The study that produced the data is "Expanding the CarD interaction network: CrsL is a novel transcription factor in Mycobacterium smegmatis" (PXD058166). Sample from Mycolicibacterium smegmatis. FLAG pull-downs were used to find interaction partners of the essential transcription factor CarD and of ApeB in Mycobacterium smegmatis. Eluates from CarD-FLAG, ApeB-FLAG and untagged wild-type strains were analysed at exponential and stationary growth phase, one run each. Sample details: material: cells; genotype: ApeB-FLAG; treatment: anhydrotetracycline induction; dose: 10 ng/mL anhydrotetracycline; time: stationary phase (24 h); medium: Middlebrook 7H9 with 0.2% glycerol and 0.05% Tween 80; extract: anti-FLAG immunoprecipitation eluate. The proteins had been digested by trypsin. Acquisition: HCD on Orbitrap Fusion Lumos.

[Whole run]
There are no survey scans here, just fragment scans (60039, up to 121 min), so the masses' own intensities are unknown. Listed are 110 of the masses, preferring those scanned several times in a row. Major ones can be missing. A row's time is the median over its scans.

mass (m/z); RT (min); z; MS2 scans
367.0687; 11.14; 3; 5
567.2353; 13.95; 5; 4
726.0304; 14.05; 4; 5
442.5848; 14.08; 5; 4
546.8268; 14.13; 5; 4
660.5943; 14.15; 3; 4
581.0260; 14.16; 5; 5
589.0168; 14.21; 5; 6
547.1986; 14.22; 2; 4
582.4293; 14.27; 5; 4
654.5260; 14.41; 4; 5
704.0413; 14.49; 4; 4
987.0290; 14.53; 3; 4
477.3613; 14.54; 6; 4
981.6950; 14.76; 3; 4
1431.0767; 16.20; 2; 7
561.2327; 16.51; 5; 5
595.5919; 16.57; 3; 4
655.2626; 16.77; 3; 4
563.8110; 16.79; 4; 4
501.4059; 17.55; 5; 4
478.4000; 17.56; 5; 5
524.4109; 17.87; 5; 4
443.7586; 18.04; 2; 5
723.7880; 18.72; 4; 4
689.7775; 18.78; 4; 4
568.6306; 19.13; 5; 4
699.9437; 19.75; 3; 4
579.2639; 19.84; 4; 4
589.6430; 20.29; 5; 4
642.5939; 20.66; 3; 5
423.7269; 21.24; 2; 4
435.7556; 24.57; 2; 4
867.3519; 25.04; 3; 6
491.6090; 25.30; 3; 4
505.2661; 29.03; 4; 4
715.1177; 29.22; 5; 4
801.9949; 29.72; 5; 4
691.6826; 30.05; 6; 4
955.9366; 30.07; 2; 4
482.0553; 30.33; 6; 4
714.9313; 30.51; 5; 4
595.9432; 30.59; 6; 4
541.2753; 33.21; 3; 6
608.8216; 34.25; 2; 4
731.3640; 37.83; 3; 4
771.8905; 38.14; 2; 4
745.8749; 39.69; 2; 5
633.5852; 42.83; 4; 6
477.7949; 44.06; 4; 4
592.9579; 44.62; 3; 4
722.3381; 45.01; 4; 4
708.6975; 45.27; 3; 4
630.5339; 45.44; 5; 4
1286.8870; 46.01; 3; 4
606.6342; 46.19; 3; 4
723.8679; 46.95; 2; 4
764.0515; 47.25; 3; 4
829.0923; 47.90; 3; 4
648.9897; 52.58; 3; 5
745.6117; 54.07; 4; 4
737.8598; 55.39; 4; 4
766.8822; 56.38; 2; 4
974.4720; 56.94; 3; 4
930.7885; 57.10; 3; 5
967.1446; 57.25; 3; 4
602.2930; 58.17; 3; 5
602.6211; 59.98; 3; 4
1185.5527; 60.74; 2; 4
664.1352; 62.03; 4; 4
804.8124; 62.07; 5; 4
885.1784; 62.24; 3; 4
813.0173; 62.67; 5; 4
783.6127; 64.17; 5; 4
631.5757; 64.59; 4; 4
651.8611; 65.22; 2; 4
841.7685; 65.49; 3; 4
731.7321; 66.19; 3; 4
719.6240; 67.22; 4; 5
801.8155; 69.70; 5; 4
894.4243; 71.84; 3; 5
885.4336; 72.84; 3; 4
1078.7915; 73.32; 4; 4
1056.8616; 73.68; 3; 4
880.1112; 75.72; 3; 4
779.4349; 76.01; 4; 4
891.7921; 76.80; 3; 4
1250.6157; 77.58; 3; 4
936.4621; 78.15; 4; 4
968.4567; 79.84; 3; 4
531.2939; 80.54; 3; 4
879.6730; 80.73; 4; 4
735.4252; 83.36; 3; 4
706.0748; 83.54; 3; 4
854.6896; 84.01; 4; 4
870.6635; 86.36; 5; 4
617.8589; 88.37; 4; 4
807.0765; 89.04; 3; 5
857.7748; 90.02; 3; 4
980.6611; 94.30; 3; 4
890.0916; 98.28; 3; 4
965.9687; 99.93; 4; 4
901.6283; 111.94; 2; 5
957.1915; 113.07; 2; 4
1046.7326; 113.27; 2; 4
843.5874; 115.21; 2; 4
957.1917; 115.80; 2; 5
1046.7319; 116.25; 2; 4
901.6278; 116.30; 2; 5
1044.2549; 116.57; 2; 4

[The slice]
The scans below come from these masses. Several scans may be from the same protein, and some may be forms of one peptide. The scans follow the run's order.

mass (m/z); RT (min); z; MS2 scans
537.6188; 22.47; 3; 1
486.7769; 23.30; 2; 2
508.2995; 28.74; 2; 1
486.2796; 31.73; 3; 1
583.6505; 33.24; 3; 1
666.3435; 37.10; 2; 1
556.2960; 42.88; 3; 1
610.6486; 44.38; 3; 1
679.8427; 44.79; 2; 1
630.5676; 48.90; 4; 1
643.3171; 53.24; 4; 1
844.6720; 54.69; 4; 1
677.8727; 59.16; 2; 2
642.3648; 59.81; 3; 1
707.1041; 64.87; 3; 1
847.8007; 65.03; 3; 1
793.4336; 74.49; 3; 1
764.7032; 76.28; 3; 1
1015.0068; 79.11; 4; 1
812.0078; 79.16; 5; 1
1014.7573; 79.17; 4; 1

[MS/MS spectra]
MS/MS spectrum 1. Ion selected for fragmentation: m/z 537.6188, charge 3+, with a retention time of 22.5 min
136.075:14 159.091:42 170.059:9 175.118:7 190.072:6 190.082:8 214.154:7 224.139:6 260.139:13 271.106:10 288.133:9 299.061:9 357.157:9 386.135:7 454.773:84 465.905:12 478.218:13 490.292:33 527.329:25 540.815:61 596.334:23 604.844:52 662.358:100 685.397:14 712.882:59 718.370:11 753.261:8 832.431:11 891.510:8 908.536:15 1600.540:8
Labelled peaks: 159.09 (immonium W) | 175.12 (y1+) | 260.14 (a2+) | 288.13 (b2+) | 454.77 (y9++) | 490.29 (y10++) | 540.82 (y11++) | 596.33 (y12-NH3++) | 604.84 (y12++) | 662.36 (y13++) | 712.88 (y14++) | 891.51 (y9-NH3+) | 908.54 (y9+)
Peptide candidates: {"WTDQTAPAAAVARPR": "confident, 99%"}
From: DUF2510 domain-containing protein (MSMEI_5557, I7G8M1)

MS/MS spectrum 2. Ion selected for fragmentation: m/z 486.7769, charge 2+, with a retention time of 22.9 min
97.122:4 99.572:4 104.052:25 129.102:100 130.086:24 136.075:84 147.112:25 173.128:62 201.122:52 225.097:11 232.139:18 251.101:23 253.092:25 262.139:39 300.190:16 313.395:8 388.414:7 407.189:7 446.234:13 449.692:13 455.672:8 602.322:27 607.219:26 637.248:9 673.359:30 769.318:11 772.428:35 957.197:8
Labelled peaks: 173.13 (a2+) | 201.12 (b2+) | 232.14 (y2+) | 300.19 (b3+) | 446.23 (y4+) | 602.32 (y6+) | 673.36 (y7+) | 772.43 (y8+)
Peptide candidates: {"TVVAGVVDGR": "confident, 99%"}
From: 5-methyltetrahydropteroyltriglutamate--homocysteine methyltransferase (metE, A0R6Q9)

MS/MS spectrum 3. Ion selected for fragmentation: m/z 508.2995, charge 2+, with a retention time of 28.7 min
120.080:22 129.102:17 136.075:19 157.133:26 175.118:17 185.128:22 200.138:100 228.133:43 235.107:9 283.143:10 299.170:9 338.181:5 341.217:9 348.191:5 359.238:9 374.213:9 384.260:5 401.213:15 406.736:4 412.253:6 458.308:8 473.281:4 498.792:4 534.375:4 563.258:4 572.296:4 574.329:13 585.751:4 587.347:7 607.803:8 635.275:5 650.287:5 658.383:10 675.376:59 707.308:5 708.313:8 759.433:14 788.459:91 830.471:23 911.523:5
Labelled peaks: 175.12 (y1+) | 200.14 (a2+) | 228.13 (b2+) | 299.17 (internal VAQ) | 341.22 (b3+) | 374.21 (y3+) | 473.28 (y4+) | 574.33 (y5+) | 675.38 (y6+) | 788.46 (y7+)
Peptide candidates: {"NIITTVAQR": "confident, 99%"}
From: Bacterial extracellular solute-binding protein, family protein 5 (MSMEG_4999, A0R261)

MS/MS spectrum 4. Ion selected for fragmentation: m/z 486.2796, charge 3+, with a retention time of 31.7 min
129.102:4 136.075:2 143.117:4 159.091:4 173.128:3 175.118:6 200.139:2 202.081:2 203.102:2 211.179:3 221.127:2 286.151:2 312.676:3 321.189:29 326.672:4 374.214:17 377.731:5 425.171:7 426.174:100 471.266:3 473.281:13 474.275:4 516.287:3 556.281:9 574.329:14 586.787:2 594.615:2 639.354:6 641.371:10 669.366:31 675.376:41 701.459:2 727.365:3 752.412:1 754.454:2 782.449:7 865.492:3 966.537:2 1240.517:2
Against scan 3, this peptide measures about 441.23 Da heavier. Recurring here: that scan's y1+, y3+, y4+, y5+ and y6+. Shifted by that mass: scan 3's b2+ to 669.37 (b6+ here), b3+ to 782.45 (b7+ here).
Labelled peaks: 143.12 (a2+) | 175.12 (y1+) | 203.10 (internal TT) | 286.15 (y2-NH3+) | 326.67 (b6-NH3++) | 374.21 (y3+) | 473.28 (y4+) | 556.28 (b5+) | 574.33 (y5+) | 641.37 (a6+) | 669.37 (b6+) | 675.38 (y6+) | 754.45 (a7+) | 782.45 (b7+) | 865.49 (b8-H2O+) | 966.54 (b9-H2O+)
Peptide candidates: {"GIDRNIITTVAQR": "confident, 99%"}
From: Bacterial extracellular solute-binding protein, family protein 5 (MSMEG_4999, A0R261)

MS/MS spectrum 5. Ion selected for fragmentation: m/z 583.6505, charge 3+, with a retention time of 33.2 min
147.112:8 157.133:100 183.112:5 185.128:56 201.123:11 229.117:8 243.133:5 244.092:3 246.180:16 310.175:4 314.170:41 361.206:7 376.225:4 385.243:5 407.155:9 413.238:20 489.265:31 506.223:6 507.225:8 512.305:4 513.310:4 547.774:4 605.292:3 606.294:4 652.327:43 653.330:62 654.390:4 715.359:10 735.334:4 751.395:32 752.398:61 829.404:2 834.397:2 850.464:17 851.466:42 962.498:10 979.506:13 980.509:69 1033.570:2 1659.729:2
Labelled peaks: none
Peptide candidates: no reliable match
A peptide near this m/z would explain some peaks: AIEVVYGADVK [z=2] - 147.11 (y1+) | 185.13 (b2+) | 246.18 (y2+) | 314.17 (b3+) | 361.21 (y3+) | 413.24 (b4+) | 489.27 (y5+) | 512.31 (b5+) | 652.33 (y6+) | 751.40 (y7+) | 850.46 (y8+) | 979.51 (y9+)

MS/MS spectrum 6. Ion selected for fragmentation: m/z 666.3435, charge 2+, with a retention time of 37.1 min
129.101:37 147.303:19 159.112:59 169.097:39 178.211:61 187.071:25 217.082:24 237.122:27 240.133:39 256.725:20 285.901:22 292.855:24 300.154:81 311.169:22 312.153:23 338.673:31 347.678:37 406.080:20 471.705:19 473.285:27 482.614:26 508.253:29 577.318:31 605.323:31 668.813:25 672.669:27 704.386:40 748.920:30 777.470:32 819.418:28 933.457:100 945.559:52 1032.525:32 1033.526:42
Labelled peaks: 187.07 (b2+) | 300.15 (b3+) | 508.25 (y9-NH3++) | 605.32 (y5+) | 704.39 (y6+) | 819.42 (y7+) | 933.46 (y8+) | 1032.53 (y9+)
Peptide candidates: {"DAIVNDVSITER": "confident, 99%"}
From: Transcriptional regulator, XRE family protein (MSMEG_0918, A0QQY3)

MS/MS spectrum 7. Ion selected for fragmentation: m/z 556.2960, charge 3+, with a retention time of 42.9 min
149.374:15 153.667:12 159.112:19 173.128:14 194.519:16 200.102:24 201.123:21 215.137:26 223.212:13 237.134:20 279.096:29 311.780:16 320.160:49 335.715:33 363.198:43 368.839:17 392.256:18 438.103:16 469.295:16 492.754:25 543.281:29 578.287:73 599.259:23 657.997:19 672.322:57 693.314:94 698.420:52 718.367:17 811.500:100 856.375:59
Labelled peaks: 215.14 (b2+) | 279.10 (internal YD) | 363.20 (y3+) | 578.29 (y5+) | 693.31 (y6+) | 698.42 (b6+) | 811.50 (b7+) | 856.38 (y7+)
Peptide candidates: {"LTIRDVLYDSQSTR": "probable, 90%"}
From: Bacterial extracellular solute-binding protein, family protein 5 (MSMEG_4999, A0R261)

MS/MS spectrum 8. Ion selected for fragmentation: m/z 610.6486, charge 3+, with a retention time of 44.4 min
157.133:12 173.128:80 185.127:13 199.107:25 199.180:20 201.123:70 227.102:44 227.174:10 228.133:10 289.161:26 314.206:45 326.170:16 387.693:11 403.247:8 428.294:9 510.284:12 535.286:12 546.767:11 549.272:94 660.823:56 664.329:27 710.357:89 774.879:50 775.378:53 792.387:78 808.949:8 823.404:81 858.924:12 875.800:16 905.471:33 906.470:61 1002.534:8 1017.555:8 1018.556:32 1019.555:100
Labelled peaks: 157.13 (a2+) | 185.13 (b2+) | 289.16 (y2+) | 326.17 (internal PEV) | 546.77 (y8++) | 549.27 (y13+++) | 660.82 (y10++) | 710.36 (y11++) | 774.88 (y12++) | 775.38 (y12++ 13C) | 823.40 (y13++) | 858.92 (y14++)
Peptide candidates: {"IAPEVVEFWQGRENR": "confident, 99%"}
From: Pyridoxine/pyridoxamine 5'-phosphate oxidase (pdxH, A0R420)

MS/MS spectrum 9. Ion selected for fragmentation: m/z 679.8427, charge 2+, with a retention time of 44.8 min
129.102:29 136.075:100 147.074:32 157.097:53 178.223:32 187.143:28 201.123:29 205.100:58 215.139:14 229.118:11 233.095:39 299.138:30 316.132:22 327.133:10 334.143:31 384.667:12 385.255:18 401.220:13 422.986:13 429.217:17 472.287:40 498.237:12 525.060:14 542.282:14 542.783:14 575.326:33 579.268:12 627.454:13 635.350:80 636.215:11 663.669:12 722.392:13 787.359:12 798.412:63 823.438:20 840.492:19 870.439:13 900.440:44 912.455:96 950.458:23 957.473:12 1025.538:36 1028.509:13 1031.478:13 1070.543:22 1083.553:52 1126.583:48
Labelled peaks: 136.08 (immonium Y) | 187.14 (internal TL-CO) | 205.10 (a2+) | 215.14 (internal TL) | 233.10 (b2+) | 299.14 (internal YY-CO) | 316.13 (b3-H2O+) | 327.13 (internal YY) | 334.14 (b3+) | 385.26 (y3+) | 429.22 (b4-H2O+) | 472.29 (y4+) | 635.35 (y5+) | 798.41 (y6+) | 912.46 (y7+) | 1025.54 (y8+) | 1126.58 (y9+)
Peptide candidates: {"TMTLNYYSPLR": "confident, 99%"}
From: Short-chain dehydrogenase/reductase SDR (MSMEI_1041, I7G2Y6)

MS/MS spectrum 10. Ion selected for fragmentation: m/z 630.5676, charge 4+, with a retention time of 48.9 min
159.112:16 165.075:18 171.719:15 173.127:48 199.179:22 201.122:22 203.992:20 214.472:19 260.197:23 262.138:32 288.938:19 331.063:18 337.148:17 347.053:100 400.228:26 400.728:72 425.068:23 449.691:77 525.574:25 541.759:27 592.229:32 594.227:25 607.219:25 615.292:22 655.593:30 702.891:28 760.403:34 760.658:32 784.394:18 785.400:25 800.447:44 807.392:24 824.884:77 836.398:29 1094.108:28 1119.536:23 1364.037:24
Labelled peaks: 262.14 (y2+) | 400.73 (y8++) | 541.76 (b9++) | 615.29 (b10++) | 800.45 (y8+) | 824.88 (b14++)
Peptide candidates: {"RAPSPSWYHFTFNGAPGSILADK": "possible, 60%"}
From: Bacterial extracellular solute-binding protein, family protein 5 (MSMEG_4999, A0R261), if the peptide is right

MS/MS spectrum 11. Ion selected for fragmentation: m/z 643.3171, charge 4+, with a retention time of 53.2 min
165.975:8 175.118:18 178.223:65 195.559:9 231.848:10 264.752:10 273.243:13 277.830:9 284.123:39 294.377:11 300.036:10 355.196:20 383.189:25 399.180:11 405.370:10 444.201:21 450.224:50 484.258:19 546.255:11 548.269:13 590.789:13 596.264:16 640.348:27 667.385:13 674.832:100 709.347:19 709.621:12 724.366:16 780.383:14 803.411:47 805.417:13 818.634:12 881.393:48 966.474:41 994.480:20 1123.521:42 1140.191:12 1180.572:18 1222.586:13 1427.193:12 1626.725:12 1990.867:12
Labelled peaks: 175.12 (y1+) | 284.12 (internal PAD) | 383.19 (internal VPAD) | 450.22 (y12+++) | 484.26 (y4+) | 546.26 (internal PADVY) | 590.79 (y10++) | 596.26 (b5+) | 640.35 (y6+) | 674.83 (y12++) | 709.35 (b6+) | 724.37 (y13++) | 803.41 (y7+) | 881.39 (b8+) | 966.47 (y8+) | 994.48 (b9+) | 1123.52 (b10+) | 1180.57 (y10+) | 1222.59 (b11+)
Peptide candidates: {"TEHDLLGDLEVPADVYYGVHTAR": "confident, 99%"}
From: Aspartate ammonia-lyase (aspA, A0QT16)

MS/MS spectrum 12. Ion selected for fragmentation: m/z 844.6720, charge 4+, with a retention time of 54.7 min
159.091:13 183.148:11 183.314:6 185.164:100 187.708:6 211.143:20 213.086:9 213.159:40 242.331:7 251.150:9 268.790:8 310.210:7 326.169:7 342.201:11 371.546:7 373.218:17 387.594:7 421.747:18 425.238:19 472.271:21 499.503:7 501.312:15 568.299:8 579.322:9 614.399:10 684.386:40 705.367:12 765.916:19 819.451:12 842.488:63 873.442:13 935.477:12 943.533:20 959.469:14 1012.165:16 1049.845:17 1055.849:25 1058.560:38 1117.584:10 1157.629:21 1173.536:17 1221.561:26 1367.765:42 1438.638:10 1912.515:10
Labelled peaks: 159.09 (immonium W) | 183.15 (internal PL-CO) | 185.16 (a2+) | 211.14 (internal PL) | 213.16 (b2+) | 310.21 (internal PLV) | 342.20 (b3+) | 373.22 (y3+) | 421.75 (y7++) | 425.24 (b4-H2O+) | 472.27 (y8++) | 501.31 (y4+) | 579.32 (y10++) | 614.40 (y5+) | 684.39 (y12++) | 765.92 (y13++) | 842.49 (y7+) | 873.44 (y24+++) | 935.48 (y25+++) | 943.53 (y8+) | 1012.17 (y27+++) | 1058.56 (y9+) | 1157.63 (y10+) | 1367.77 (y12+)
Peptide candidates: {"VIETEWGDGGVHSTTLYYPLVDTPMIKPTR": "probable, 90%"}
From: Short-chain dehydrogenase/reductase SDR (MSMEI_1041, I7G2Y6)

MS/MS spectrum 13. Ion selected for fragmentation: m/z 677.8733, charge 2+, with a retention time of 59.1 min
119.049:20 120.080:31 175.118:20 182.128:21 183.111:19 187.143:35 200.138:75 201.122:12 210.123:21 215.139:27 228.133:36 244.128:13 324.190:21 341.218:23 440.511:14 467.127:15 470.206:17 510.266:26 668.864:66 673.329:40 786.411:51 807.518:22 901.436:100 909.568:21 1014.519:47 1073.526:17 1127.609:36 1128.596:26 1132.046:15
Labelled peaks: 120.08 (immonium F) | 175.12 (y1+) | 200.14 (a2+) | 210.12 (b2-H2O+) | 228.13 (b2+) | 324.19 (b3-NH3+) | 341.22 (b3+) | 510.27 (y4+) | 668.86 (prec-H2O++) | 673.33 (y5+) | 786.41 (y6+) | 901.44 (y7+) | 1014.52 (y8+) | 1127.61 (y9+)
Peptide candidates: {"QVLLDIYTSFR": "confident, 99%"}
From: Transcriptional regulator, XRE family protein (MSMEG_0918, A0QQY3)

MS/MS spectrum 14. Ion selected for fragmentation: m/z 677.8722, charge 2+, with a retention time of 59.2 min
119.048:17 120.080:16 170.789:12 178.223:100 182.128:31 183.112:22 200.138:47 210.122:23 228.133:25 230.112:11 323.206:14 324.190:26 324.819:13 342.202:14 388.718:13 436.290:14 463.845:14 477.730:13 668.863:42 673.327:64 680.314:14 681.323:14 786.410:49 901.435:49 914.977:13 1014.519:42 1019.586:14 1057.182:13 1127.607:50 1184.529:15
The same precursor as scan 13 and at about the same time. The peaks in common include scan 13's b2+, y5+, y6+, y7+, y8+ and y9+.
Labelled peaks: 120.08 (immonium F) | 200.14 (a2+) | 210.12 (b2-H2O+) | 228.13 (b2+) | 323.21 (b3-H2O+) | 324.19 (b3-NH3+) | 342.20 (internal LLD) | 436.29 (b4-H2O+) | 668.86 (prec-H2O++) | 673.33 (y5+) | 786.41 (y6+) | 901.44 (y7+) | 1014.52 (y8+) | 1127.61 (y9+)
Peptide candidates: {"QVLLDIYTSFR": "confident, 99%"}
From: Transcriptional regulator, XRE family protein (MSMEG_0918, A0QQY3)

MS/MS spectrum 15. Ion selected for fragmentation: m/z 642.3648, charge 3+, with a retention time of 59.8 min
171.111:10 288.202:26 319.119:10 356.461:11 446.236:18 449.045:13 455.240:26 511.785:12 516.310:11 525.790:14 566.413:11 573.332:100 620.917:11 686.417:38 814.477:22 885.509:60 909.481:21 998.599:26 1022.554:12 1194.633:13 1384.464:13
Labelled peaks: 171.11 (internal IG) | 288.20 (y2+) | 516.31 (y4+) | 573.33 (y5+) | 686.42 (y6+) | 814.48 (y7+) | 885.51 (y8+) | 909.48 (b9-H2O+) | 998.60 (y9+) | 1022.55 (b10-H2O+)
Peptide candidates: {"QIATIAQNSLAQIGVELR": "probable, 90%"}
From: Bacterial extracellular solute-binding protein, family protein 5 (MSMEG_4999, A0R261)

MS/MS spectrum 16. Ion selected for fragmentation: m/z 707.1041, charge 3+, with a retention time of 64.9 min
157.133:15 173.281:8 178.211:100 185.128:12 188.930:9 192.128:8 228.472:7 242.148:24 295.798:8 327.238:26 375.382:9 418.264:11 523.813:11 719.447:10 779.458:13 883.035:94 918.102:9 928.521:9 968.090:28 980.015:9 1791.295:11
Labelled peaks: 157.13 (a2+) | 185.13 (b2+) | 242.15 (b3+) | 418.26 (y4+) | 523.81 (y10++) | 779.46 (y7+) | 883.04 (y17++) | 968.09 (y19++)
Peptide candidates: {"ALGIPARPVVVGPITFLALSK": "probable, 90%"}
From: 5-methyltetrahydropteroyltriglutamate--homocysteine methyltransferase (metE, A0R6Q9)

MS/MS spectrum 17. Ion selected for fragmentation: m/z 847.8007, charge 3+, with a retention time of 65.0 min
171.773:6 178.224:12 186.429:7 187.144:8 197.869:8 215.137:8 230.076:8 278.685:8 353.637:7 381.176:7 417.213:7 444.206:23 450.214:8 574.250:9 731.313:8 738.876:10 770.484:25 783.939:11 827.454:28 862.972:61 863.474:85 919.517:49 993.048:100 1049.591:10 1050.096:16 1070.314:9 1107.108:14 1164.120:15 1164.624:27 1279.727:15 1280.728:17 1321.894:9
Labelled peaks: 187.14 (a2+) | 215.14 (b2+) | 230.08 (internal DN) | 444.21 (b4+) | 770.48 (y6+) | 783.94 (y13++) | 827.45 (y14++) | 862.97 (y15++) | 863.47 (y15++ 13C) | 919.52 (y16++) | 993.05 (y17++) | 1049.59 (y18++) | 1050.10 (y18++ 13C) | 1164.12 (y20++) | 1164.62 (y20++ 13C) | 1279.73 (y11+) | 1280.73 (y11+ 13C)
Peptide candidates: {"LTDNLFLASMRPPVTDQLIQLR": "probable, 90%"}
From: Short-chain dehydrogenase/reductase SDR (MSMEI_1041, I7G2Y6)

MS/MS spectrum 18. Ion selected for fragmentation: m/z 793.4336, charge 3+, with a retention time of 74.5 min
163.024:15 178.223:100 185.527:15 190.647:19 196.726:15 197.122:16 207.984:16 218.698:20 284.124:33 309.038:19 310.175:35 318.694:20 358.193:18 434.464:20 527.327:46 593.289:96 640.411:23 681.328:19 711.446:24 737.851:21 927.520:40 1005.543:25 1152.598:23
Labelled peaks: 527.33 (y5+) | 640.41 (y6+) | 711.45 (y7+) | 927.52 (y9+) | 1005.54 (b9+)
Peptide candidates: {"RPALFVASYFGELTDALPALAR": "probable, 90%"}
From: 5-methyltetrahydropteroyltriglutamate--homocysteine methyltransferase (metE, A0R6Q9)

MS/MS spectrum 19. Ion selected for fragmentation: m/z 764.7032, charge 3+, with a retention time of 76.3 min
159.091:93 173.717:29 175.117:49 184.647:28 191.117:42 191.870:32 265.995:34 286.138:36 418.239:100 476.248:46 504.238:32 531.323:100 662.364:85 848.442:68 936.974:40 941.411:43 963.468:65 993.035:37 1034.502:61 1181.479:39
Labelled peaks: 159.09 (immonium W) | 175.12 (y1+) | 191.12 (a2+) | 286.14 (internal DGL) | 418.24 (y4+) | 476.25 (a5+) | 504.24 (b5+) | 531.32 (y5+) | 662.36 (y6+) | 848.44 (y7+) | 963.47 (y8+) | 1034.50 (y9+)
Peptide candidates: {"AFDGLPALSADEAADWMITAAR": "probable, 90%"}
From: Short-chain dehydrogenase/reductase SDR (MSMEI_1041, I7G2Y6)

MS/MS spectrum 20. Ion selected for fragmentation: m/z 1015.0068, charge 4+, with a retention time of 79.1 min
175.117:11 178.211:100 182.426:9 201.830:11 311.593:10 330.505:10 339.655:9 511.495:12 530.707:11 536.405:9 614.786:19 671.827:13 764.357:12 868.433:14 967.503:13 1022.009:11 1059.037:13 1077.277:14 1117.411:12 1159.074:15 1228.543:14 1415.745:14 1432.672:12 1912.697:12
Labelled peaks: 175.12 (y1+) | 614.79 (b11++) | 764.36 (b14++) | 868.43 (y8+) | 967.50 (y9+) | 1059.04 (y20++) | 1159.07 (y22++) | 1228.54 (b11+)
Peptide candidates: {"ARPC[+57.0215]DLTDLDAIDALVAEIESDHGGLDILVNNAGHSIR via the M+1 peak": "possible, 60%"}
From: Short-chain dehydrogenase/reductase SDR (MSMEI_1041, I7G2Y6), if the peptide is right

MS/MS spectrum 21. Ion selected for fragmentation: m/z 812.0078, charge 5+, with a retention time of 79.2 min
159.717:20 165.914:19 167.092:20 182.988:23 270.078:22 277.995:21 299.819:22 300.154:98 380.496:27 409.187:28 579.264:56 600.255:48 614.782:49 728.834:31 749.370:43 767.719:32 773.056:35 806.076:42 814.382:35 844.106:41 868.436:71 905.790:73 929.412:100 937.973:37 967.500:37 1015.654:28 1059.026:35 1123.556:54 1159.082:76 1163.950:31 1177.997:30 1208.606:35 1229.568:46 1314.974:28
Labelled peaks: 300.15 (internal LDA) | 579.26 (b10++) | 600.26 (b5+) | 614.78 (b11++) | 728.83 (b13++) | 749.37 (y21+++) | 773.06 (y22+++) | 806.08 (y23+++) | 814.38 (b7+) | 868.44 (y8+) | 905.79 (y26+++) | 929.41 (b8+) | 937.97 (y18++) | 967.50 (y9+) | 1059.03 (y20++) | 1123.56 (y21++) | 1159.08 (y22++) | 1208.61 (y23++)
Peptide candidates: {"ARPC[+57.0215]DLTDLDAIDALVAEIESDHGGLDILVNNAGHSIR": "probable, 90%"}
From: Short-chain dehydrogenase/reductase SDR (MSMEI_1041, I7G2Y6)

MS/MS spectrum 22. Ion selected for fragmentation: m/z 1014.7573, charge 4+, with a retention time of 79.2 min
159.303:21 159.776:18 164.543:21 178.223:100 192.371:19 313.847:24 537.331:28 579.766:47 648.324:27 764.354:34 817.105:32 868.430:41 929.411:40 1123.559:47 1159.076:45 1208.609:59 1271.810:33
The same neutral mass as scan 21, in a different charge state and at about the same time. Shared peaks include scan 21's b8+, y8+, y21++, y22++ and y23++.
Labelled peaks: 764.35 (b14++) | 868.43 (y8+) | 929.41 (b8+) | 1123.56 (y21++) | 1159.08 (y22++) | 1208.61 (y23++)
Peptide candidates: {"ARPC[+57.0215]DLTDLDAIDALVAEIESDHGGLDILVNNAGHSIR": "possible, 60%"}
From: Short-chain dehydrogenase/reductase SDR (MSMEI_1041, I7G2Y6), if the peptide is right

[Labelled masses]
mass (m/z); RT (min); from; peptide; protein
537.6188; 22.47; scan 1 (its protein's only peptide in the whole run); WTDQTAPAAAVARPR; DUF2510 domain-containing protein (I7G8M1) (rests on one peptide)
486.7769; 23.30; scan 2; TVVAGVVDGR; metE
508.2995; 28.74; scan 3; NIITTVAQR; Bacterial extracellular solute-binding protein, family protein 5 (A0R261)
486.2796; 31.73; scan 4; GIDRNIITTVAQR; Bacterial extracellular solute-binding protein, family protein 5 (A0R261)
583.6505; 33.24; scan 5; unassigned; -
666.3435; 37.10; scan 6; DAIVNDVSITER; Transcriptional regulator, XRE family protein (A0QQY3)
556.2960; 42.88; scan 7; LTIRDVLYDSQSTR; Bacterial extracellular solute-binding protein, family protein 5 (A0R261)
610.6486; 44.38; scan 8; IAPEVVEFWQGRENR; pdxH
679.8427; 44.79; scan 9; TMTLNYYSPLR; Short-chain dehydrogenase/reductase SDR (I7G2Y6)
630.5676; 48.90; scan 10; RAPSPSWYHFTFNGAPGSILADK (uncertain); Bacterial extracellular solute-binding protein, family protein 5 (A0R261), if the peptide is right
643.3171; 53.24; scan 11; TEHDLLGDLEVPADVYYGVHTAR; aspA
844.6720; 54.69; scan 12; VIETEWGDGGVHSTTLYYPLVDTPMIKPTR; Short-chain dehydrogenase/reductase SDR (I7G2Y6)
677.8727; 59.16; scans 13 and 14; QVLLDIYTSFR; Transcriptional regulator, XRE family protein (A0QQY3)
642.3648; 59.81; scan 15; QIATIAQNSLAQIGVELR; Bacterial extracellular solute-binding protein, family protein 5 (A0R261)
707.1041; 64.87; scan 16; ALGIPARPVVVGPITFLALSK; metE
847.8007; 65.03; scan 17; LTDNLFLASMRPPVTDQLIQLR; Short-chain dehydrogenase/reductase SDR (I7G2Y6)
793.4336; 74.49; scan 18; RPALFVASYFGELTDALPALAR; metE
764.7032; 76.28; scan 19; AFDGLPALSADEAADWMITAAR; Short-chain dehydrogenase/reductase SDR (I7G2Y6)
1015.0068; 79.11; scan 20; ARPC[+57.0215]DLTDLDAIDALVAEIESDHGGLDILVNNAGHSIR via the M+1 peak (uncertain); Short-chain dehydrogenase/reductase SDR (I7G2Y6), if the peptide is right
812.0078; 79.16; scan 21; ARPC[+57.0215]DLTDLDAIDALVAEIESDHGGLDILVNNAGHSIR; Short-chain dehydrogenase/reductase SDR (I7G2Y6)
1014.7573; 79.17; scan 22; ARPC[+57.0215]DLTDLDAIDALVAEIESDHGGLDILVNNAGHSIR (uncertain); Short-chain dehydrogenase/reductase SDR (I7G2Y6), if the peptide is right

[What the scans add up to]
- Scans 2, 16 and 18: 3 peptides of 5-methyltetrahydropteroyltriglutamate--homocysteine methyltransferase (metE, A0R6Q9). These scans cover residues 164-184, 250-271 and 299-308 of its 771 residues.
- Scans 3, 4, 7 and 15: 4 peptides of Bacterial extracellular solute-binding protein, family protein 5 (MSMEG_4999, A0R261). These scans cover residues 340-352 and 412-443 of its 568 residues. Scan 10 may belong here too.
- Scans 6, 13 and 14: 2 peptides of Transcriptional regulator, XRE family protein (MSMEG_0918, A0QQY3). These scans cover residues 93-104 and 107-117 of its 142 residues.
- Scans 9, 12, 17, 19 and 21: 5 peptides of Short-chain dehydrogenase/reductase SDR (MSMEI_1041, I7G2Y6). These scans cover residues 9-30, 93-130, 146-156 and 205-256 of its 304 residues. Scans 20 and 22 may belong here too.